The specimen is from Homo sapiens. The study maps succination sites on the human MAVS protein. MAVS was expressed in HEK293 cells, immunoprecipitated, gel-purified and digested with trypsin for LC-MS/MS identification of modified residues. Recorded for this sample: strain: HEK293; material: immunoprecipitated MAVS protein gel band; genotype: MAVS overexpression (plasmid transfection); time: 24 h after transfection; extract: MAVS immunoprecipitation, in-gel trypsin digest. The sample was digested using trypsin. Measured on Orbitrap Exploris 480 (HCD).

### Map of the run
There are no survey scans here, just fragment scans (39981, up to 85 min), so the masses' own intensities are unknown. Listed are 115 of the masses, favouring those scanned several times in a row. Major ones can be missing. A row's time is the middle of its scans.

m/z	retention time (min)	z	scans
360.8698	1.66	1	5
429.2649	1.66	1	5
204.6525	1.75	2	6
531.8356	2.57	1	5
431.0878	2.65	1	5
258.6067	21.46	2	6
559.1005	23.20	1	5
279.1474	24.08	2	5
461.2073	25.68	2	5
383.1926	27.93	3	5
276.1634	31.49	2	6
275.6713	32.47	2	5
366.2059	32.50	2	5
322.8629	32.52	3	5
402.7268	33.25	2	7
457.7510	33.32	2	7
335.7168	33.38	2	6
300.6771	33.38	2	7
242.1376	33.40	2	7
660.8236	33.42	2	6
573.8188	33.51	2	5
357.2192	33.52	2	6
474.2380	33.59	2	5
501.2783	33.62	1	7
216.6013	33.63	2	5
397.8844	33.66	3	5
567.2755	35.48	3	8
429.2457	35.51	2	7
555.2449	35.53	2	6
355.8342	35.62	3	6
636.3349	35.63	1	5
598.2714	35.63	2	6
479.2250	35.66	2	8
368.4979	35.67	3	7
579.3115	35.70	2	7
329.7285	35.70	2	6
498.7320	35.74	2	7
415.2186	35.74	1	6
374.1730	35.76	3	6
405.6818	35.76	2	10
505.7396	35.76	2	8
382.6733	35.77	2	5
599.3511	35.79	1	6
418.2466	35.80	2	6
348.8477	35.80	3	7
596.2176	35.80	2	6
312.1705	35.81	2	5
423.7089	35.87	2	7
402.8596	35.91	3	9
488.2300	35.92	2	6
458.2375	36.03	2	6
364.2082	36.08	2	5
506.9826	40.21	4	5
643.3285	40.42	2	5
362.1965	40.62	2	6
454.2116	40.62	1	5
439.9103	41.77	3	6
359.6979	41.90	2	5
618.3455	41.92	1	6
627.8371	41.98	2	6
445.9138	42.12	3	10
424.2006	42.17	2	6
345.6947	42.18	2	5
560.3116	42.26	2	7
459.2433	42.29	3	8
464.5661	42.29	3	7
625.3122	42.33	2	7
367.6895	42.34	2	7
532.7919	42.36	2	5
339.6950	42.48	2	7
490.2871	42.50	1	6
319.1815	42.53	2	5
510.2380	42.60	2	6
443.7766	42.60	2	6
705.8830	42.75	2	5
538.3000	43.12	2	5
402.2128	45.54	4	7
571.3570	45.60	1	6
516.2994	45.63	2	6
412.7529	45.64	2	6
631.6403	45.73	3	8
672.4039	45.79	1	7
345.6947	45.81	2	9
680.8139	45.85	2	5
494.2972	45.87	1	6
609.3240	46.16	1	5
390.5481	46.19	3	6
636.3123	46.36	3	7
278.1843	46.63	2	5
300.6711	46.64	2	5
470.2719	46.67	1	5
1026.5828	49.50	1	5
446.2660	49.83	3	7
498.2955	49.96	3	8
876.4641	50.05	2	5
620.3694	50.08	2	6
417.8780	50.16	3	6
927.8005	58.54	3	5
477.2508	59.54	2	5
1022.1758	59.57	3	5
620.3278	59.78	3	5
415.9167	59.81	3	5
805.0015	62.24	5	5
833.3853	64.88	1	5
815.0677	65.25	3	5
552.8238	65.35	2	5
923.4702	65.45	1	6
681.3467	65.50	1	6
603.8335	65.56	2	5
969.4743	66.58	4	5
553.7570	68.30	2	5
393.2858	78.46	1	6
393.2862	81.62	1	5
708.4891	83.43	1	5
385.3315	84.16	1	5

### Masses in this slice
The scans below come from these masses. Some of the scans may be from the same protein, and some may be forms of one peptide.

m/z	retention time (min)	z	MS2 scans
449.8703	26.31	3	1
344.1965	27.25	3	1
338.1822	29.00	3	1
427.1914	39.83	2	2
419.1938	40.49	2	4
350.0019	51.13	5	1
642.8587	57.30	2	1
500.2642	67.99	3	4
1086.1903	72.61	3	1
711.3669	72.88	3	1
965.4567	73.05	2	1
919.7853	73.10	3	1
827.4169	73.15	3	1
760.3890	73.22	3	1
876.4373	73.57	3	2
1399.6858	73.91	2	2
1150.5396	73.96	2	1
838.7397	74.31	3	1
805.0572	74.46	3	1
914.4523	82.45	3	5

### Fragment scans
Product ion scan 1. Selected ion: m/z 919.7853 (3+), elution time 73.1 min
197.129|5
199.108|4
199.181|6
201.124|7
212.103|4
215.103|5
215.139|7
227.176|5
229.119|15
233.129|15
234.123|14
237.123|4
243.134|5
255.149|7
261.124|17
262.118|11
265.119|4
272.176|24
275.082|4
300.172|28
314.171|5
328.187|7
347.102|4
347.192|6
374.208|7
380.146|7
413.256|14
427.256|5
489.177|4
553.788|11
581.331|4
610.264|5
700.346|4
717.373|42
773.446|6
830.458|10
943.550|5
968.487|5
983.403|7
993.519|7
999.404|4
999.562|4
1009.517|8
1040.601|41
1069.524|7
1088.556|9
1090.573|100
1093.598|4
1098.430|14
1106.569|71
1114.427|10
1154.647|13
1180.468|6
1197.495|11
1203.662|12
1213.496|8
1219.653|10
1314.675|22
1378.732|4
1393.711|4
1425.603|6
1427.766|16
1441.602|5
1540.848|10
Shortlist: {"NFSNFC(+57.02)NVDVVEILP(+15.99)YLPC(+57.02)LTAR": "moderate"}
Explained peaks: 234.123 a2, 262.118 b2, 314.171 internal VDV, 328.187 internal VVE, 374.208 internal YLP, 489.177 internal C(+57.02)NVD, 553.788 y9++, 610.264 b5, 700.346 y6-NH3, 717.373 y6, 830.458 y7, 983.403 b8, 993.519 y8, 1088.556 y9-H2O, 1098.430 b9, 1106.569 y9, 1180.468 b10-NH3, 1197.495 b10, 1219.653 y10, 1425.603 b12

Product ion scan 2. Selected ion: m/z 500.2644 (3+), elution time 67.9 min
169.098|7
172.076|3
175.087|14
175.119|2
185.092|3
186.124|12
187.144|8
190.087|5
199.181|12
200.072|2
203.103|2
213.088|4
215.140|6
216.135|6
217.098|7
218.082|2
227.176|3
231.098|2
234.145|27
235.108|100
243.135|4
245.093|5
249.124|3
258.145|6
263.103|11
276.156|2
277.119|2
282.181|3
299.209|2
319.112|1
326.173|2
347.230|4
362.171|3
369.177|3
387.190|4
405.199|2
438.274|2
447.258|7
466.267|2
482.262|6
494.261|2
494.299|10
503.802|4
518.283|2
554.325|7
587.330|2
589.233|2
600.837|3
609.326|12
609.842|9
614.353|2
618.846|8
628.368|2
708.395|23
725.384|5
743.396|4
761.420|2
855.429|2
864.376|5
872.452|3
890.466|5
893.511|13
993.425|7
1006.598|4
Shortlist: unidentified

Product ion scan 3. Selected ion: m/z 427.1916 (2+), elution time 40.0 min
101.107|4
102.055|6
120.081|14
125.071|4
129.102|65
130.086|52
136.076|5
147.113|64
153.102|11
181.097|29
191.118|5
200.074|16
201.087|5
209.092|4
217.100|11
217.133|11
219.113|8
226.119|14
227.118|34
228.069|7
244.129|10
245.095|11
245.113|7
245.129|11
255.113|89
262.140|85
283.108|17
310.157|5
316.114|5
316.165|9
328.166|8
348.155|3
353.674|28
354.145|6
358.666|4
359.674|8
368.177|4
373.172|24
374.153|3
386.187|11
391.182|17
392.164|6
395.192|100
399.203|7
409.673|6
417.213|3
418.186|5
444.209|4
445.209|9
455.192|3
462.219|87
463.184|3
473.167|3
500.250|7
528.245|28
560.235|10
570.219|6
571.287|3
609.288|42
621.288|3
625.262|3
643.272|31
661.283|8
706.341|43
Shortlist: {"M(+15.99)PFAEDK": "very strong"}
Explained peaks: 101.107 imm K, 102.055 imm E, 120.081 imm F, 129.102 y1-H2O, 130.086 y1-NH3, 147.113 y1, 181.097 b2-CH4SO, 191.118 internal FA-CO, 201.087 internal AE, 217.100 a2, 217.133 internal PF-CO, 219.113 internal FA, 244.129 y2-H2O, 245.095 b2, 245.113 y2-NH3, 245.129 internal PF, 262.140 y2, 316.114 internal AED, 316.165 internal PFA, 328.166 b3-CH4SO, 348.155 internal FAE, 353.674 y6++, 373.172 y3-H2O, 374.153 b3-H2O, 391.182 y3, 392.164 b3, 395.192 prec-CH4SO++, 399.203 b4-CH4SO, 418.186 prec-H2O++, 444.209 y4-H2O, 445.209 internal PFAE, 462.219 y4, 463.184 internal FAED, 528.245 b5-CH4SO, 560.235 internal PFAED, 609.288 y5, 643.272 b6-CH4SO, 706.341 y6

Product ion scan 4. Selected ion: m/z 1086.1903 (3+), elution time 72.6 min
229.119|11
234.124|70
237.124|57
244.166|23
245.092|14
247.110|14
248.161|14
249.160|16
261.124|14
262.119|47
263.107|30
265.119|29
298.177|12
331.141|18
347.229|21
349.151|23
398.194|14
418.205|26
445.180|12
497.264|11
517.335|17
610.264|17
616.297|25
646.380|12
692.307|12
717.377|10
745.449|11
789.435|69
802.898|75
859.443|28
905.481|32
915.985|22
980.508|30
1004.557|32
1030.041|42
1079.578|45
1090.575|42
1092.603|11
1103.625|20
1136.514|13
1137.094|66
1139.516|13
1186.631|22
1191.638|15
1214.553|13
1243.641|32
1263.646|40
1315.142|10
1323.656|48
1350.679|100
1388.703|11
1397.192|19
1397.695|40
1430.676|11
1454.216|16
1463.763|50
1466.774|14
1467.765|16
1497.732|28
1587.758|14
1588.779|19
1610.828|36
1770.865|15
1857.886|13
Shortlist: {"NFSNFC(+57.02)NVDVVEILPYLPC(+57.02)LTARDQDR as its M+1 isotope": "very strong"}
Explained peaks: 229.119 internal VE, 234.124 a2, 245.092 b2-NH3, 261.124 internal PY, 262.119 b2, 331.141 b3-H2O, 349.151 b3, 418.205 y3, 445.180 b4-H2O, 610.264 b5, 616.297 y10++, 802.898 y13++, 859.443 y14++, 915.985 y15++, 980.508 y16++, 1030.041 y17++, 1079.578 y18++, 1137.094 y19++, 1186.631 y20++, 1214.553 y10-NH3, 1243.641 y21++, 1315.142 y22-NH3++, 1323.656 y22++, 1397.192 y23++, 1397.695 y23++ isotope, 1454.216 y24++, 1497.732 y25++, 1587.758 y13-NH3

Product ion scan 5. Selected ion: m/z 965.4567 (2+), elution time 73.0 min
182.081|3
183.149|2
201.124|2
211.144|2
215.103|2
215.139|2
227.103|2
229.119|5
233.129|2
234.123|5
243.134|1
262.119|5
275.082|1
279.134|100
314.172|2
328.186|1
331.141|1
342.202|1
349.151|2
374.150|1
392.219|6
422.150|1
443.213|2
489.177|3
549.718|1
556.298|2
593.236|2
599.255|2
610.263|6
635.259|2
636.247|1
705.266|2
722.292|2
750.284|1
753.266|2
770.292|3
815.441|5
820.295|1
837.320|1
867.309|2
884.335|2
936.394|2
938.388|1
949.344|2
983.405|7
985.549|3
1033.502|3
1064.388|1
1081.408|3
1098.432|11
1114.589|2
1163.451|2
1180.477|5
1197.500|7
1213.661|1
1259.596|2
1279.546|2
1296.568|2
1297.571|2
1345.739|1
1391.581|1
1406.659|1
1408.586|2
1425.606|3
Shortlist: {"NFSNFC(+57.02)NVDVVEILPY": "very strong"}
Explained peaks: 182.081 y1, 183.149 internal LP-CO, 201.124 internal VE-CO, 211.144 internal LP, 215.103 internal VD, 215.139 internal EI-CO, 229.119 internal VE, 234.123 a2, 243.134 internal EI, 262.119 b2, 275.082 internal C(+57.02)N, 279.134 y2, 314.172 internal VDV, 328.186 internal VVE, 331.141 b3-H2O, 342.202 internal VEI, 349.151 b3, 374.150 internal C(+57.02)NV, 392.219 y3, 422.150 internal NFC(+57.02), 443.213 internal DVVE, 489.177 internal C(+57.02)NVD, 593.236 b5-NH3, 610.263 b5, 753.266 b6-NH3, 770.292 b6, 867.309 b7-NH3, 884.335 b7, 983.405 b8, 1081.408 b9-NH3, 1098.432 b9, 1180.477 b10-NH3, 1197.500 b10, 1279.546 b11-NH3, 1296.568 b11, 1297.571 b11 isotope, 1408.586 b12-NH3, 1425.606 b12

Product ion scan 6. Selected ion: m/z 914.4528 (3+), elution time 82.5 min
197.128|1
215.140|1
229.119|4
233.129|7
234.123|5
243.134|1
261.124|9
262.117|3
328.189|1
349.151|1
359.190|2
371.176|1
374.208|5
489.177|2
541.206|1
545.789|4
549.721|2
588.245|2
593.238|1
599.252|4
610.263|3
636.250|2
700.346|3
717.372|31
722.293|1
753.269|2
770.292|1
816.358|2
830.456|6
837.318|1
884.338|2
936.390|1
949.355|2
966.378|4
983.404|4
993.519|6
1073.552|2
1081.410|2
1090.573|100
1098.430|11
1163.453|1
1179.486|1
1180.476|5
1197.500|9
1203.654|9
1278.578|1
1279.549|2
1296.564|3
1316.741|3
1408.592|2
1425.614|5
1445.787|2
Compared with scan 5, this peptide measures about 811.44 Da heavier. Recurring here: that scan's b5, b6, b7, b8, b9, b10, b11 and b12. Shifted by that mass: scan 5's y1 to 993.519 (y8 here), y2 to 1090.573 (y9 here), y3 to 1203.654 (y10 here).
Shortlist: {"NFSNFC(+57.02)NVDVVEILPYLPC(+57.02)LTAR": "very strong"}
Explained peaks: 197.128 internal LT-H2O, 215.140 internal LT, 229.119 internal VE, 233.129 internal PY-CO, 234.123 a2, 243.134 internal EI, 261.124 internal PY, 262.117 b2, 328.189 internal VVE, 349.151 b3, 359.190 y6++, 371.176 internal LPC(+57.02), 374.208 internal LPY, 489.177 internal C(+57.02)NVD, 545.789 y9++, 593.238 b5-NH3, 610.263 b5, 700.346 y6-NH3, 717.372 y6, 753.269 b6-NH3, 770.292 b6, 830.456 y7, 884.338 b7, 966.378 b8-NH3, 983.404 b8, 993.519 y8, 1073.552 y9-NH3, 1081.410 b9-NH3, 1090.573 y9, 1098.430 b9, 1179.486 b10-H2O, 1180.476 b10-NH3, 1197.500 b10, 1203.654 y10, 1279.549 b11-NH3, 1296.564 b11, 1316.741 y11, 1408.592 b12-NH3, 1425.614 b12, 1445.787 y12

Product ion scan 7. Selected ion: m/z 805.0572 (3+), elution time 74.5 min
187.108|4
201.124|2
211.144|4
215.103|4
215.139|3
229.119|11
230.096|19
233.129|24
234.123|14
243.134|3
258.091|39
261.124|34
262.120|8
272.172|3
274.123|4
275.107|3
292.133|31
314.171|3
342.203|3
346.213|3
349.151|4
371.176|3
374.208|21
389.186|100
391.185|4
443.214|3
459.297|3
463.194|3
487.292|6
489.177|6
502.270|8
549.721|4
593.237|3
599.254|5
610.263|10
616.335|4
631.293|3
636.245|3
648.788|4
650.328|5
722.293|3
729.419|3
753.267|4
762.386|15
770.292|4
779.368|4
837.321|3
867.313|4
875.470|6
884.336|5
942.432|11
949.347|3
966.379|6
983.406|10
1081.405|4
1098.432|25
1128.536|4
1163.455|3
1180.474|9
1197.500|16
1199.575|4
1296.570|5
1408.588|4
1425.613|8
Compared with scan 6, this peptide measures about 328.19 Da lighter. Recurring here: that scan's b5, b6, b7, b8, b9, b10, b11 and b12. Moved by the same mass: that scan's y6 to 389.186 (y3 here), y7 to 502.270 (y4 here), y9 to 762.386 (y6 here), y10 to 875.470 (y7 here).
Shortlist: {"NFSNFC(+57.02)NVDVVEILPYLPC(+57.02)L": "very strong"}
Explained peaks: 187.108 internal VD-CO, 201.124 internal VE-CO, 211.144 internal LP, 215.103 internal VD, 215.139 internal EI-CO, 229.119 internal VE, 230.096 internal PC(+57.02)-CO, 233.129 internal PY-CO, 234.123 a2, 243.134 internal EI, 258.091 internal PC(+57.02), 261.124 internal PY, 262.120 b2, 274.123 y2-H2O, 292.133 y2, 314.171 internal VDV, 342.203 internal VEI, 349.151 b3, 371.176 y3-H2O, 374.208 internal LPY, 389.186 y3, 443.214 internal DVVE, 463.194 b4, 487.292 internal ILPY, 489.177 internal C(+57.02)NVD, 502.270 y4, 593.237 b5-NH3, 610.263 b5, 631.293 internal PYLPC(+57.02), 753.267 b6-NH3, 762.386 y6, 770.292 b6, 867.313 b7-NH3, 875.470 y7, 884.336 b7, 966.379 b8-NH3, 983.406 b8, 1081.405 b9-NH3, 1098.432 b9, 1180.474 b10-NH3, 1197.500 b10, 1296.570 b11, 1408.588 b12-NH3, 1425.613 b12

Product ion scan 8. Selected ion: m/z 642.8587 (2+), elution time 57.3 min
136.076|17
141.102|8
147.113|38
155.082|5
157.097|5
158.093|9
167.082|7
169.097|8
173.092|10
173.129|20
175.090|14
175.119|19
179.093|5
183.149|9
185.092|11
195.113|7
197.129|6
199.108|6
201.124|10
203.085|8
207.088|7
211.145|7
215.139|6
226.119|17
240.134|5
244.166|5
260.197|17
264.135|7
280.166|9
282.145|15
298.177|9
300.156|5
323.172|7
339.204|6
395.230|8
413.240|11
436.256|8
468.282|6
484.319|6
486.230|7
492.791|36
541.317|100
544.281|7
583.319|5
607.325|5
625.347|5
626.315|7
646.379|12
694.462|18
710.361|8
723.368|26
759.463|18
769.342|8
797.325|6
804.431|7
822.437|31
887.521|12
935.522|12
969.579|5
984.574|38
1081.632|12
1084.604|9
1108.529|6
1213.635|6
Shortlist: {"SLDSSTPLPIVR": "moderate"}
Explained peaks: 158.093 y1-NH3, 173.129 a2, 175.119 y1, 201.124 b2, 694.462 y6, 969.579 y9, 1084.604 y10

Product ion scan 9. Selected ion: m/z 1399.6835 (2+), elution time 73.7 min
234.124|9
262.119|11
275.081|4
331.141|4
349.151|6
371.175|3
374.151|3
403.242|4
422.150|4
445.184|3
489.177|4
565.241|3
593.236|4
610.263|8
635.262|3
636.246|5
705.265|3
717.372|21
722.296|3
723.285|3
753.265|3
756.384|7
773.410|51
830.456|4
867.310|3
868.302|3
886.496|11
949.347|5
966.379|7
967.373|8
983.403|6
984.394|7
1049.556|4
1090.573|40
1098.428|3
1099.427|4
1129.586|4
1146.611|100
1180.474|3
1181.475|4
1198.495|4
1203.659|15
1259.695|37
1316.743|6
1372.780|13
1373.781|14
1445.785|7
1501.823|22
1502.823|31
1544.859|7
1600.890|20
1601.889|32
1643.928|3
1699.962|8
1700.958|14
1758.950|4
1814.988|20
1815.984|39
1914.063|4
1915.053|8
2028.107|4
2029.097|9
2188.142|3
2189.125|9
Compared with scan 6, this peptide measures about 57.02 Da heavier. Shared peaks include that scan's b5, b8, b9, y6, y7, y9, y10 and y11. Moved by the same mass: scan 6's y12 to 1502.823.
Shortlist: {"NFSNFC(+57.02)NVDVVE(+57.02)ILPYLPC(+57.02)LTAR": "moderate"}
Explained peaks: 234.124 a2, 262.119 b2, 275.081 internal C(+57.02)N, 331.141 b3-H2O, 349.151 b3, 371.175 internal LPC(+57.02), 374.151 internal C(+57.02)NV, 422.150 internal NFC(+57.02), 445.184 b4-H2O, 489.177 internal C(+57.02)NVD, 593.236 b5-NH3, 610.263 b5, 717.372 y6, 753.265 b6-NH3, 830.456 y7, 867.310 b7-NH3, 966.379 b8-NH3, 983.403 b8, 1090.573 y9, 1098.428 b9, 1099.427 b9 isotope, 1180.474 b10-NH3, 1181.475 b10-NH3 isotope, 1203.659 y10, 1316.743 y11, 1502.823 y12, 1601.889 y13, 1700.958 y14, 1815.984 y15, 1915.053 y16, 2029.097 y17, 2189.125 y18

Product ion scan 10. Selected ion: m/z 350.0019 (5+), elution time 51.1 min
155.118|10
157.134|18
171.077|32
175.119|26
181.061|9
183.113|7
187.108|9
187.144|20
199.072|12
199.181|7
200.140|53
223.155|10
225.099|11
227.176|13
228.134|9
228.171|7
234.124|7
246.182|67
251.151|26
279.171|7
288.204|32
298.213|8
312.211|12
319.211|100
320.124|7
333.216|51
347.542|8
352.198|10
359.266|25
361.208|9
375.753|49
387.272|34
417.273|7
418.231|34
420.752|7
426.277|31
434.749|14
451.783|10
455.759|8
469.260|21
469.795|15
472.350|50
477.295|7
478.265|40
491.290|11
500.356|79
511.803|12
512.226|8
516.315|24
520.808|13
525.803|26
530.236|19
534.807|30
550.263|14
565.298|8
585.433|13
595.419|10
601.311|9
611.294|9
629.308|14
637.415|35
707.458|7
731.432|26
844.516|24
Shortlist: {"LGLRPGIHHSLFGDVK": "very strong"}
Explained peaks: 228.171 y2-H2O, 246.182 y2, 361.208 y3, 418.231 y4, 491.290 b9++, 525.803 b10-H2O++, 534.807 b10++, 565.298 y5, 707.458 b7, 844.516 b8

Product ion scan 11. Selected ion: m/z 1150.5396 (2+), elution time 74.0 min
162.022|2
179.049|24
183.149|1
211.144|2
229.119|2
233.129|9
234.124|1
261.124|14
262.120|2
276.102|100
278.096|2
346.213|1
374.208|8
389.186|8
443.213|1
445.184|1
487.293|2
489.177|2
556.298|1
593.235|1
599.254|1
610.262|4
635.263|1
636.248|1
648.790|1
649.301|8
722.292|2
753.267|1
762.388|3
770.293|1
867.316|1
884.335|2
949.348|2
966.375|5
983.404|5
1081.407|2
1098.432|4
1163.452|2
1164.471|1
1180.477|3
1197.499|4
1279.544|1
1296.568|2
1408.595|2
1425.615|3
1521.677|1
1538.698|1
Compared with scan 7, the neutral mass is about 113.09 Da lighter. The peaks in common include scan 7's b5, b6, b7, b8, b9, b10, b11 and b12. Moved by the same mass: scan 7's y2 to 179.049 (y1 here), y3 to 276.102 (y2 here), y4 to 389.186 (y3 here), y6 to 649.301 (y5 here), y7 to 762.388 (y6 here).
Shortlist: {"NFSNFC(+57.02)NVDVVEILPYLPC(+57.02)": "very strong"}
Explained peaks: 179.049 y1, 183.149 internal LP-CO, 211.144 internal LP, 229.119 internal VE, 233.129 internal PY-CO, 234.124 a2, 261.124 internal PY, 262.120 b2, 276.102 y2, 374.208 internal LPY, 389.186 y3, 443.213 internal DVVE, 445.184 b4-H2O, 487.293 internal ILPY, 489.177 internal C(+57.02)NVD, 593.235 b5-NH3, 610.262 b5, 649.301 y5, 753.267 b6-NH3, 762.388 y6, 770.293 b6, 867.316 b7-NH3, 884.335 b7, 966.375 b8-NH3, 983.404 b8, 1081.407 b9-NH3, 1098.432 b9, 1180.477 b10-NH3, 1197.499 b10, 1279.544 b11-NH3, 1296.568 b11, 1408.595 b12-NH3, 1425.615 b12, 1521.677 b13-NH3, 1538.698 b13

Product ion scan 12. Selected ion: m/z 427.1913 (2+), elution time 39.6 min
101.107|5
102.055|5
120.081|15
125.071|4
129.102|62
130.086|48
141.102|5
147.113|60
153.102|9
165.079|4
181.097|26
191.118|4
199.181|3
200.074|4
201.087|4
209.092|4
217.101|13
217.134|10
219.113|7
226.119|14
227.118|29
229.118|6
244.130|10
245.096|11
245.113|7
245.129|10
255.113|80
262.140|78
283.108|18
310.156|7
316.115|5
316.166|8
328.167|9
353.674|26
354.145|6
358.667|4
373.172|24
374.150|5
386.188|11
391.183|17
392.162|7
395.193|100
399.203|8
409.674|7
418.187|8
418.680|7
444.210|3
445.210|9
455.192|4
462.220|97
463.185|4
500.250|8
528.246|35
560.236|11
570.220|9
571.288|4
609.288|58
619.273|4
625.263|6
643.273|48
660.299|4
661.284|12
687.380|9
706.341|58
Same precursor as scan 3 and at about the same time. Recurring here: scan 3's b3, y1, y2, y3, y4, y5, y6 and y6++.
Shortlist: {"M(+15.99)PFAEDK": "very strong"}
Explained peaks: 101.107 imm K, 102.055 imm E, 120.081 imm F, 129.102 y1-H2O, 130.086 y1-NH3, 147.113 y1, 181.097 b2-CH4SO, 191.118 internal FA-CO, 201.087 internal AE, 217.101 a2, 217.134 internal PF-CO, 219.113 internal FA, 244.130 y2-H2O, 245.096 b2, 245.113 y2-NH3, 245.129 internal PF, 262.140 y2, 316.115 internal AED, 316.166 internal PFA, 328.167 b3-CH4SO, 353.674 y6++, 373.172 y3-H2O, 374.150 b3-H2O, 391.183 y3, 392.162 b3, 395.193 prec-CH4SO++, 399.203 b4-CH4SO, 418.187 prec-H2O++, 418.680 prec-NH3++, 444.210 y4-H2O, 445.210 internal PFAE, 462.220 y4, 463.185 internal FAED, 528.246 b5-CH4SO, 560.236 internal PFAED, 609.288 y5, 643.273 b6-CH4SO, 706.341 y6

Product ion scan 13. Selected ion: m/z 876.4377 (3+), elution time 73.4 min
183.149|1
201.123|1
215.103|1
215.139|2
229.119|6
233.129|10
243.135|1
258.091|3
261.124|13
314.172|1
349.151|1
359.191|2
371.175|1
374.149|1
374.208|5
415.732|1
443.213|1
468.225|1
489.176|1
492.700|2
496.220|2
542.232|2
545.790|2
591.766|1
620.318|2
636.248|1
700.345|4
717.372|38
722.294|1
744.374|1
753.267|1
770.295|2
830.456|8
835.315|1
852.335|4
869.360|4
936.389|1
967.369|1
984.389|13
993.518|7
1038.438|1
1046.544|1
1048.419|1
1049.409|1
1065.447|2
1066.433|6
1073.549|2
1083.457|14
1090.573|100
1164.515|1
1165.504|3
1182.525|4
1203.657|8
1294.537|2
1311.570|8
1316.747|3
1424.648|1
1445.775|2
Compared with scan 6, this peptide measures about 114.05 Da lighter. Recurring here: that scan's y6++, y7, y8, y9, y9++, y10, y11 and y12. Shifted by that mass: scan 6's b5 to 496.220 (b4 here), b7 to 770.295 (b6 here), b8 to 869.360 (b7 here), b9 to 984.389 (b8 here), b10 to 1083.457 (b9 here).
Shortlist: {"FSNFC(+57.02)NVDVVEILPYLPC(+57.02)LTAR": "very strong"}
Explained peaks: 201.123 internal VE-CO, 215.103 internal VD, 215.139 internal LT, 229.119 internal VE, 233.129 internal PY-CO, 243.135 internal EI, 258.091 internal PC(+57.02), 261.124 internal PY, 314.172 internal VDV, 349.151 b3, 359.191 y6++, 371.175 internal LPC(+57.02), 374.149 internal C(+57.02)NV, 374.208 internal LPY, 415.732 y7++, 443.213 internal DVVE, 468.225 a4, 489.176 internal C(+57.02)NVD, 496.220 b4, 545.790 y9++, 620.318 y5, 700.345 y6-NH3, 717.372 y6, 744.374 internal PYLPC(+57.02)L, 753.267 b6-NH3, 770.295 b6, 830.456 y7, 852.335 b7-NH3, 869.360 b7, 967.369 b8-NH3, 984.389 b8, 993.518 y8, 1065.447 b9-H2O, 1066.433 b9-NH3, 1073.549 y9-NH3, 1083.457 b9, 1090.573 y9, 1164.515 b10-H2O, 1165.504 b10-NH3, 1182.525 b10, 1203.657 y10, 1294.537 b11-NH3, 1311.570 b11, 1316.747 y11, 1424.648 b12, 1445.775 y12

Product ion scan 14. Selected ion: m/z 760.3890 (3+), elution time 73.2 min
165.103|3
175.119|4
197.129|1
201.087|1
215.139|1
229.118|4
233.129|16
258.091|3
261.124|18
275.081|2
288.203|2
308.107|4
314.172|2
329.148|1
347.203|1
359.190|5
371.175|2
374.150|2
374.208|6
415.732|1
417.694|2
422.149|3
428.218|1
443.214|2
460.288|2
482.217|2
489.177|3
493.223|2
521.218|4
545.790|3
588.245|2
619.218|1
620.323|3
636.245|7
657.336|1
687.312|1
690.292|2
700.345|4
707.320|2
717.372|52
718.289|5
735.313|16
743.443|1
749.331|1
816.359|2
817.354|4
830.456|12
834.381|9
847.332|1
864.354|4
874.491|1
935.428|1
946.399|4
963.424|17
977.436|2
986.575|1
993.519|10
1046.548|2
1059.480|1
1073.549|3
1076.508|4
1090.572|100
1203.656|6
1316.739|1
Relative to scan 13, this peptide measures about 348.15 Da lighter. Recurring here: that scan's y6++, y7, y7++, y8, y9, y9++, y10 and y11. Moved by the same mass: scan 13's b6 to 422.149 (b3 here), b7 to 521.218 (b4 here), b8 to 636.245 (b5 here), b9 to 735.313 (b6 here), b10 to 834.381 (b7 here).
Shortlist: {"FC(+57.02)NVDVVEILPYLPC(+57.02)LTAR": "very strong"}
Explained peaks: 165.103 y3-H2O++, 175.119 y1, 197.129 internal LT-H2O, 215.139 internal LT, 229.118 internal VE, 233.129 internal PY-CO, 258.091 internal PC(+57.02), 261.124 internal PY, 275.081 internal C(+57.02)N, 308.107 b2, 314.172 internal VDV, 329.148 internal NVD, 347.203 y3, 359.190 y6++, 371.175 internal LPC(+57.02), 374.150 internal C(+57.02)NV, 374.208 internal LPY, 415.732 y7++, 422.149 b3, 443.214 internal DVVE, 460.288 y4, 489.177 internal C(+57.02)NVD, 493.223 a4, 521.218 b4, 545.790 y9++, 619.218 b5-NH3, 620.323 y5, 636.245 b5, 700.345 y6-NH3, 707.320 a6, 717.372 y6, 718.289 b6-NH3, 735.313 b6, 817.354 b7-NH3, 830.456 y7, 834.381 b7, 935.428 a8, 946.399 b8-NH3, 963.424 b8, 993.519 y8, 1059.480 b9-NH3, 1073.549 y9-NH3, 1076.508 b9, 1090.572 y9, 1203.656 y10, 1316.739 y11

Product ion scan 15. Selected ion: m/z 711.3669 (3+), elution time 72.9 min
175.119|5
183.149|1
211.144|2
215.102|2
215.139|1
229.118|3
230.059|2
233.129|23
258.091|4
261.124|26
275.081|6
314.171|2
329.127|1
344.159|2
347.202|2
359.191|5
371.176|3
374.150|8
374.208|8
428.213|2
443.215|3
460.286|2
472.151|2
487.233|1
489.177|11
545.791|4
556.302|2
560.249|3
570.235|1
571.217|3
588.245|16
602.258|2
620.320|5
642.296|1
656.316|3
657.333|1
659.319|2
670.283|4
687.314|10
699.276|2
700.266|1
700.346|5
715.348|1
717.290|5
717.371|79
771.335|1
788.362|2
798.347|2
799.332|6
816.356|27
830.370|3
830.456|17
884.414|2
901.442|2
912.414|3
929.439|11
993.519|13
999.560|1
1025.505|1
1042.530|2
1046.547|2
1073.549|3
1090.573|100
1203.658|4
Against scan 14, this peptide measures about 147.07 Da lighter. The peaks in common include scan 14's y5, y6, y6++, y7, y8, y9, y9++ and y10. Shifted by that mass: that scan's b3 to 275.081 (b2 here), b4 to 374.150 (b3 here), b5 to 489.177 (b4 here), b6 to 588.245 (b5 here), b7 to 687.314 (b6 here).
Shortlist: {"C(+57.02)NVDVVEILPYLPC(+57.02)LTAR": "very strong"}
Explained peaks: 175.119 y1, 183.149 internal LP-CO, 211.144 internal LP, 215.102 internal VD, 215.139 internal LT, 229.118 internal VE, 233.129 internal PY-CO, 258.091 internal PC(+57.02), 261.124 internal PY, 275.081 b2, 314.171 internal VDV, 347.202 y3, 359.191 y6++, 371.176 internal LPC(+57.02), 374.150 b3, 374.208 internal LPY, 428.213 internal NVDV, 443.215 internal DVVE, 460.286 y4, 472.151 b4-NH3, 489.177 b4, 545.791 y9++, 560.249 a5, 570.235 b5-H2O, 571.217 b5-NH3, 588.245 b5, 620.320 y5, 659.319 a6, 670.283 b6-NH3, 687.314 b6, 700.346 y6-NH3, 717.371 y6, 788.362 a7, 798.347 b7-H2O, 799.332 b7-NH3, 816.356 b7, 830.456 y7, 901.442 a8, 912.414 b8-NH3, 929.439 b8, 993.519 y8, 1025.505 b9-NH3, 1042.530 b9, 1073.549 y9-NH3, 1090.573 y9, 1203.658 y10

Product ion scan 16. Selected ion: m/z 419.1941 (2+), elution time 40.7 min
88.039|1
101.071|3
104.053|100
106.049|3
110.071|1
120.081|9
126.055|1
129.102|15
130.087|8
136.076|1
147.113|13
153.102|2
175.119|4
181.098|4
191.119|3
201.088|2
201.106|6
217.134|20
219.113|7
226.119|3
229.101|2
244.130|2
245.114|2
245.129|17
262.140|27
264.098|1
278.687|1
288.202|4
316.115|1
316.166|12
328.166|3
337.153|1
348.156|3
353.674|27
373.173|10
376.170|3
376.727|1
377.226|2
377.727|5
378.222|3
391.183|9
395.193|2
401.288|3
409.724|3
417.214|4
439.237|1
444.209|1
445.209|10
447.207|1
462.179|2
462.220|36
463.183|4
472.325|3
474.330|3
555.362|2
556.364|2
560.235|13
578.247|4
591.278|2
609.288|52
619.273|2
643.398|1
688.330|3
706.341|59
Compared with scan 12, the neutral mass is about 15.99 Da lighter. Recurring here: scan 12's y1, y2, y3, y4, y5, y6 and y6++. Shifted by that mass: that scan's b2 to 229.101, b3 to 376.170.
Shortlist: {"MPFAEDK": "very strong"}
Explained peaks: 88.039 imm D, 104.053 imm M, 120.081 imm F, 129.102 y1-H2O, 130.087 y1-NH3, 147.113 y1, 191.119 internal FA-CO, 201.088 internal AE, 201.106 a2, 217.134 internal PF-CO, 219.113 internal FA, 229.101 b2, 244.130 y2-H2O, 245.114 y2-NH3, 245.129 internal PF, 262.140 y2, 316.115 internal AED, 316.166 internal PFA, 348.156 internal FAE, 353.674 y6++, 373.173 y3-H2O, 376.170 b3, 391.183 y3, 444.209 y4-H2O, 445.209 internal PFAE, 447.207 b4, 462.220 y4, 463.183 internal FAED, 560.235 internal PFAED, 591.278 y5-H2O, 609.288 y5, 688.330 y6-H2O, 706.341 y6

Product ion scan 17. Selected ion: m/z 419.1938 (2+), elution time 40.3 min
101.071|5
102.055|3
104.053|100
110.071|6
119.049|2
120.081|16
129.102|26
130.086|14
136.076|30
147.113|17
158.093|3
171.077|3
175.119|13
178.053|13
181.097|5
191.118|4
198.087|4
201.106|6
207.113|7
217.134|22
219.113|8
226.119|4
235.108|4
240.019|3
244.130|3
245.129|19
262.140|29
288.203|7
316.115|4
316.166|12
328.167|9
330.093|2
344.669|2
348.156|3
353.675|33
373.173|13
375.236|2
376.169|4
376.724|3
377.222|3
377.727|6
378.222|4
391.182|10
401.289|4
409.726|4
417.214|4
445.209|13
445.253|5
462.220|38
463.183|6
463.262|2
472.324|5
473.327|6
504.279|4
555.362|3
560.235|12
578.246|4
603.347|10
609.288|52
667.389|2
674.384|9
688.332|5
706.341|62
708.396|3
Same precursor as scan 16 and at about the same time. The peaks in common include scan 16's b3, y1, y2, y3, y4, y5, y6 and y6++.
Shortlist: {"MPFAEDK": "very strong"}
Explained peaks: 102.055 imm E, 104.053 imm M, 120.081 imm F, 129.102 y1-H2O, 130.086 y1-NH3, 147.113 y1, 191.118 internal FA-CO, 201.106 a2, 217.134 internal PF-CO, 219.113 internal FA, 244.130 y2-H2O, 245.129 internal PF, 262.140 y2, 316.115 internal AED, 316.166 internal PFA, 344.669 y6-H2O++, 348.156 internal FAE, 353.675 y6++, 373.173 y3-H2O, 376.169 b3, 391.182 y3, 445.209 internal PFAE, 462.220 y4, 463.183 internal FAED, 560.235 internal PFAED, 609.288 y5, 688.332 y6-H2O, 706.341 y6

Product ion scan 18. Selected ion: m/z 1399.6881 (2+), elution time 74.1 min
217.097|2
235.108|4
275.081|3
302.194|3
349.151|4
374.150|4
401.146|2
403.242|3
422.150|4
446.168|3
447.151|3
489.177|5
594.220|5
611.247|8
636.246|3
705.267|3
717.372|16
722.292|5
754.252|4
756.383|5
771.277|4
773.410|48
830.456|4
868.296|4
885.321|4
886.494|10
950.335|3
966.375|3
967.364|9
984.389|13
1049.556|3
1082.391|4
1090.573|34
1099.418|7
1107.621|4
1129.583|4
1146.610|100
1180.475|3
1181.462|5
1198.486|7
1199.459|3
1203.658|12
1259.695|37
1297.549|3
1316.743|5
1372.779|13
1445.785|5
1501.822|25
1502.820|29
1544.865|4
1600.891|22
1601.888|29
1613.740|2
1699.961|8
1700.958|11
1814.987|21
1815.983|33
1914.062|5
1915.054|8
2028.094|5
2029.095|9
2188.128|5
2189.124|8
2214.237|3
Compared with scan 6, the neutral mass is about 57.03 Da heavier. The peaks in common include that scan's b3, y6, y7, y9, y10 and y11. Shifted by that mass: scan 6's y12 to 1502.820.
Shortlist: {"NFSNFC(+57.02)NVDVVE(+57.02)ILPYLPC(+57.02)LTAR": "moderate"}
Explained peaks: 349.151 b3, 374.150 internal C(+57.02)NV, 422.150 internal NFC(+57.02), 446.168 b4-NH3, 489.177 internal C(+57.02)NVD, 717.372 y6, 830.456 y7, 966.375 b8-NH3, 1090.573 y9, 1180.475 b10-NH3, 1203.658 y10, 1316.743 y11, 1502.820 y12, 1601.888 y13, 1700.958 y14, 1815.983 y15, 1915.054 y16, 2029.095 y17, 2189.124 y18

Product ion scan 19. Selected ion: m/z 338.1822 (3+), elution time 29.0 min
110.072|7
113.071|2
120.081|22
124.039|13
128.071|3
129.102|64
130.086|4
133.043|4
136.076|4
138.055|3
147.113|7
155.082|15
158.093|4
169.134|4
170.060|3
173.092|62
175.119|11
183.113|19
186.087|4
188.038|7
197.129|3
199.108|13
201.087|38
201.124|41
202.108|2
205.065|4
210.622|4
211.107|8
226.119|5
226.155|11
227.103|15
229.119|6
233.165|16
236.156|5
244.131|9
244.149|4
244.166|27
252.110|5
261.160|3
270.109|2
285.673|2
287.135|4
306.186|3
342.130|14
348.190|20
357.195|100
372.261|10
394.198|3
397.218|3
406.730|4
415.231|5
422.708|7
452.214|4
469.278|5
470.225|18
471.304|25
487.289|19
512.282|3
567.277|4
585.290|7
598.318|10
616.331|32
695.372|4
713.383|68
Shortlist: {"AEVPEDKPK": "very strong"}
Explained peaks: 129.102 y1-H2O, 130.086 y1-NH3, 147.113 y1, 169.134 internal VP-CO, 173.092 a2, 197.129 internal VP, 199.108 internal PE-CO, 201.087 b2, 201.124 internal EV-CO, 211.107 internal EV-H2O, 226.155 y2-H2O, 227.103 internal PE, 229.119 internal EV, 244.131 internal DK, 244.149 y4++, 244.166 y2, 342.130 internal PED, 348.190 y6-H2O++, 357.195 y6++, 372.261 y3, 406.730 y7++, 469.278 y4-H2O, 470.225 internal PEDK, 487.289 y4, 567.277 internal PEDKP, 598.318 y5-H2O, 616.331 y5, 695.372 y6-H2O, 713.383 y6

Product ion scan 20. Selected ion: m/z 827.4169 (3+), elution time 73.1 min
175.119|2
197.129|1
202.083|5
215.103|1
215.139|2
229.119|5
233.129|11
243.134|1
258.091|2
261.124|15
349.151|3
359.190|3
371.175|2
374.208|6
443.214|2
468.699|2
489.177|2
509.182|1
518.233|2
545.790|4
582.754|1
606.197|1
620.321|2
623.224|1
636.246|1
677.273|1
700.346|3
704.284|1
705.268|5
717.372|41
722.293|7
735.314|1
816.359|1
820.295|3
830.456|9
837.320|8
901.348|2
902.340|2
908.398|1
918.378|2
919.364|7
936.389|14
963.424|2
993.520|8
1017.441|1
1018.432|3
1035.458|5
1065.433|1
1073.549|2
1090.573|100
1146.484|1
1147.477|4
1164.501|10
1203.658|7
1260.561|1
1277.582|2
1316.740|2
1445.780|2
Compared with scan 13, the neutral mass is about 147.06 Da lighter. Recurring here: that scan's y6++, y7, y8, y9, y9++, y10, y11 and y12. Shifted by that mass: that scan's b3 to 202.083 (b2 here), b4 to 349.151 (b3 here), b6 to 623.224 (b5 here), b7 to 722.293 (b6 here), b8 to 837.320 (b7 here).
Shortlist: {"SNFC(+57.02)NVDVVEILPYLPC(+57.02)LTAR": "very strong"}
Explained peaks: 175.119 y1, 197.129 internal LT-H2O, 202.083 b2, 215.103 internal VD, 215.139 internal LT, 229.119 internal VE, 233.129 internal PY-CO, 243.134 internal EI, 258.091 internal PC(+57.02), 261.124 internal PY, 349.151 b3, 359.190 y6++, 371.175 internal LPC(+57.02), 374.208 internal LPY, 443.214 internal DVVE, 489.177 internal C(+57.02)NVD, 509.182 b4, 545.790 y9++, 606.197 b5-NH3, 620.321 y5, 623.224 b5, 700.346 y6-NH3, 704.284 b6-H2O, 705.268 b6-NH3, 717.372 y6, 722.293 b6, 820.295 b7-NH3, 830.456 y7, 837.320 b7, 908.398 a8, 918.378 b8-H2O, 919.364 b8-NH3, 936.389 b8, 993.520 y8, 1017.441 b9-H2O, 1018.432 b9-NH3, 1035.458 b9, 1073.549 y9-NH3, 1090.573 y9, 1146.484 b10-H2O, 1147.477 b10-NH3, 1164.501 b10, 1203.658 y10, 1260.561 b11-NH3, 1277.582 b11, 1316.740 y11, 1445.780 y12

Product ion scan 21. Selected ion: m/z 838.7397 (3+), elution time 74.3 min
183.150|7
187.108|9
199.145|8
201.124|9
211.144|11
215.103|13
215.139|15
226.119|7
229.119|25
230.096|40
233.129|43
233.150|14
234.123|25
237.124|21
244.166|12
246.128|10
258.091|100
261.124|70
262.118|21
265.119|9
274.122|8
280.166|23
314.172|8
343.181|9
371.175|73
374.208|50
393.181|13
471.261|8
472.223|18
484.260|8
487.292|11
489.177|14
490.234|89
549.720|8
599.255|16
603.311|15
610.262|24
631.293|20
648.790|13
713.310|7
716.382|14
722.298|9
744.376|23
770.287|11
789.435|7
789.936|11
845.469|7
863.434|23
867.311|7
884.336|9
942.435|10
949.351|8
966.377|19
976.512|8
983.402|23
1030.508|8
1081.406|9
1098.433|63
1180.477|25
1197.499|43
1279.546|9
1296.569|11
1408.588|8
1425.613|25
Compared with scan 7, this peptide measures about 101.05 Da heavier. Shared peaks include scan 7's b5, b6, b7, b8, b9, b10, b11 and b12. Moved by the same mass: scan 7's y2 to 393.181 (y3 here), y3 to 490.234 (y4 here), y4 to 603.311 (y5 here), y6 to 863.434 (y7 here), y7 to 976.512 (y8 here).
Shortlist: {"NFSNFC(+57.02)NVDVVEILPYLPC(+57.02)LT": "very strong"}
Explained peaks: 183.150 internal LP-CO, 187.108 internal VD-CO, 199.145 internal VV, 201.124 internal VE-CO, 211.144 internal LP, 215.103 internal VD, 215.139 y2-H2O, 229.119 internal VE, 230.096 internal PC(+57.02)-CO, 233.129 internal PY-CO, 233.150 y2, 234.123 a2, 246.128 internal C(+57.02)L-CO, 258.091 internal PC(+57.02), 261.124 internal PY, 262.118 b2, 274.122 internal C(+57.02)L, 314.172 internal VDV, 371.175 internal LPC(+57.02), 374.208 internal LPY, 393.181 y3, 471.261 internal PYLP, 472.223 y4-H2O, 484.260 internal LPC(+57.02)L, 487.292 internal ILPY, 489.177 internal C(+57.02)NVD, 490.234 y4, 603.311 y5, 610.262 b5, 631.293 internal PYLPC(+57.02), 744.376 internal PYLPC(+57.02)L, 770.287 b6, 863.434 y7, 867.311 b7-NH3, 884.336 b7, 966.377 b8-NH3, 976.512 y8, 983.402 b8, 1081.406 b9-NH3, 1098.433 b9, 1180.477 b10-NH3, 1197.499 b10, 1279.546 b11-NH3, 1296.569 b11, 1408.588 b12-NH3, 1425.613 b12

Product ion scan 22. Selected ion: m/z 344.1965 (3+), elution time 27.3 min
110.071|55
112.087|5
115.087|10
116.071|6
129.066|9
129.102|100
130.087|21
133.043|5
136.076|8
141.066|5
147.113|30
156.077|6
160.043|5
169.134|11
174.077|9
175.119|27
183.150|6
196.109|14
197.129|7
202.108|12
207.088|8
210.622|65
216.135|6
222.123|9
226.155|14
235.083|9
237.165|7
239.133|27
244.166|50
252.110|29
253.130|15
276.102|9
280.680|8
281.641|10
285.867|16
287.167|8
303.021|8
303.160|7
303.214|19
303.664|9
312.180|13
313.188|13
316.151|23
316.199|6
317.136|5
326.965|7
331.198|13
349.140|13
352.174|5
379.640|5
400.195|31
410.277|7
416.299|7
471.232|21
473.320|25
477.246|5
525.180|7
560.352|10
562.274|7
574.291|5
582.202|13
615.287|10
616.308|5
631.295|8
Shortlist: {"GR(+14.02)GDASGLKR": "moderate", "GRGD(+14.02)ASGLKR": "very weak"}
Explained peaks under the best match: 112.087 imm R-NH3, 175.119 y1, 237.165 y4++, 280.680 y5++, 303.214 y2, 316.199 y6++, 400.195 b4, 416.299 y3, 471.232 b5, 473.320 y4, 560.352 y5, 615.287 b7

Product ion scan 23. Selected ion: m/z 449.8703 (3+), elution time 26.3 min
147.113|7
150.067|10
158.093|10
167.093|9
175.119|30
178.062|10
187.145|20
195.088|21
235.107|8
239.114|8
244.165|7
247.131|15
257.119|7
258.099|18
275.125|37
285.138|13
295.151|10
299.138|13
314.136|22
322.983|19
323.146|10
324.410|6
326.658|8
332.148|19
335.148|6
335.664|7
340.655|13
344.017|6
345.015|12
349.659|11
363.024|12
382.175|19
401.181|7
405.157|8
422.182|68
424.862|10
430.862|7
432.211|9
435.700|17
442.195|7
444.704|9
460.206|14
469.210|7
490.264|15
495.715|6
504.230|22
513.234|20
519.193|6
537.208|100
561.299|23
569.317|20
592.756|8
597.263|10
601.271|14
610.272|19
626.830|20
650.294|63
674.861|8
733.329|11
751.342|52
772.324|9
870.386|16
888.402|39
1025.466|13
Shortlist: {"GAGHHHTLDSC(+57.02)R": "very strong"}
Explained peaks: 158.093 a3, 167.093 internal GH-CO, 175.119 y1, 195.088 internal GH, 239.114 internal HT, 247.131 internal HH-CO, 275.125 internal HH, 295.151 a4, 299.138 b6++, 323.146 b4, 332.148 internal GHH, 335.148 y2, 340.655 b7-H2O++, 349.659 b7++, 405.157 y3-NH3, 422.182 y3, 430.862 y11+++, 432.211 a5, 435.700 y7-H2O++, 442.195 b5-H2O, 444.704 y7++, 460.206 b5, 469.210 internal GHHH, 504.230 y8-H2O++, 513.234 y8++, 519.193 y4-H2O, 537.208 y4, 597.263 b6, 601.271 y10-H2O++, 610.272 y10++, 650.294 y5, 733.329 y6-H2O, 751.342 y6, 870.386 y7-H2O, 888.402 y7, 1025.466 y8

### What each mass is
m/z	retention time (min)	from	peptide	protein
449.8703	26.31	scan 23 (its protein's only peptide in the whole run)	GAGHHHTLDSC(+57.02)R	DSC2 (or a close relative) (rests on one peptide)
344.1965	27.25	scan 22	GR(+14.02)GDASGLKR (site uncertain)	TOMM70
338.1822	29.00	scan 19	AEVPEDKPK	HSPA4L
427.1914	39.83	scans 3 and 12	M(+15.99)PFAEDK	MAVS
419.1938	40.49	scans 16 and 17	MPFAEDK	MAVS
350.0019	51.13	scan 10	LGLRPGIHHSLFGDVK	MAGED2
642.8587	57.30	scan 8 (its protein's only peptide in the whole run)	SLDSSTPLPIVR (uncertain)	URB2, if the peptide is right (rests on one peptide)
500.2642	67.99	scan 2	no label	-
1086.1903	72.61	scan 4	NFSNFC(+57.02)NVDVVEILPYLPC(+57.02)LTARDQDR as its M+1 isotope	MAVS
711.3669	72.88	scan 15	C(+57.02)NVDVVEILPYLPC(+57.02)LTAR	MAVS
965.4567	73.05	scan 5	NFSNFC(+57.02)NVDVVEILPY	MAVS
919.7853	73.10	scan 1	NFSNFC(+57.02)NVDVVEILP(+15.99)YLPC(+57.02)LTAR (uncertain)	MAVS, if the peptide is right
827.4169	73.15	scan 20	SNFC(+57.02)NVDVVEILPYLPC(+57.02)LTAR	MAVS
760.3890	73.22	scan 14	FC(+57.02)NVDVVEILPYLPC(+57.02)LTAR	MAVS
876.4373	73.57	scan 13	FSNFC(+57.02)NVDVVEILPYLPC(+57.02)LTAR	MAVS
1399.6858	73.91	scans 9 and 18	NFSNFC(+57.02)NVDVVE(+57.02)ILPYLPC(+57.02)LTAR (uncertain)	MAVS, if the peptide is right
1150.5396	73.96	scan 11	NFSNFC(+57.02)NVDVVEILPYLPC(+57.02)	MAVS
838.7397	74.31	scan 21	NFSNFC(+57.02)NVDVVEILPYLPC(+57.02)LT	MAVS
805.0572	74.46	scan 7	NFSNFC(+57.02)NVDVVEILPYLPC(+57.02)L	MAVS
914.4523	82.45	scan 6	NFSNFC(+57.02)NVDVVEILPYLPC(+57.02)LTAR	MAVS

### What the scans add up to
- Scans 3, 4, 5, 6, 7, 11, 12, 13, 14, 15, 16, 17, 20 and 21: 11 peptides of Mitochondrial antiviral-signaling protein (MAVS, Q7Z434). These scans cover residues 1-7 and 15-41 of its 540 residues. Scans 1, 9 and 18 may belong here too.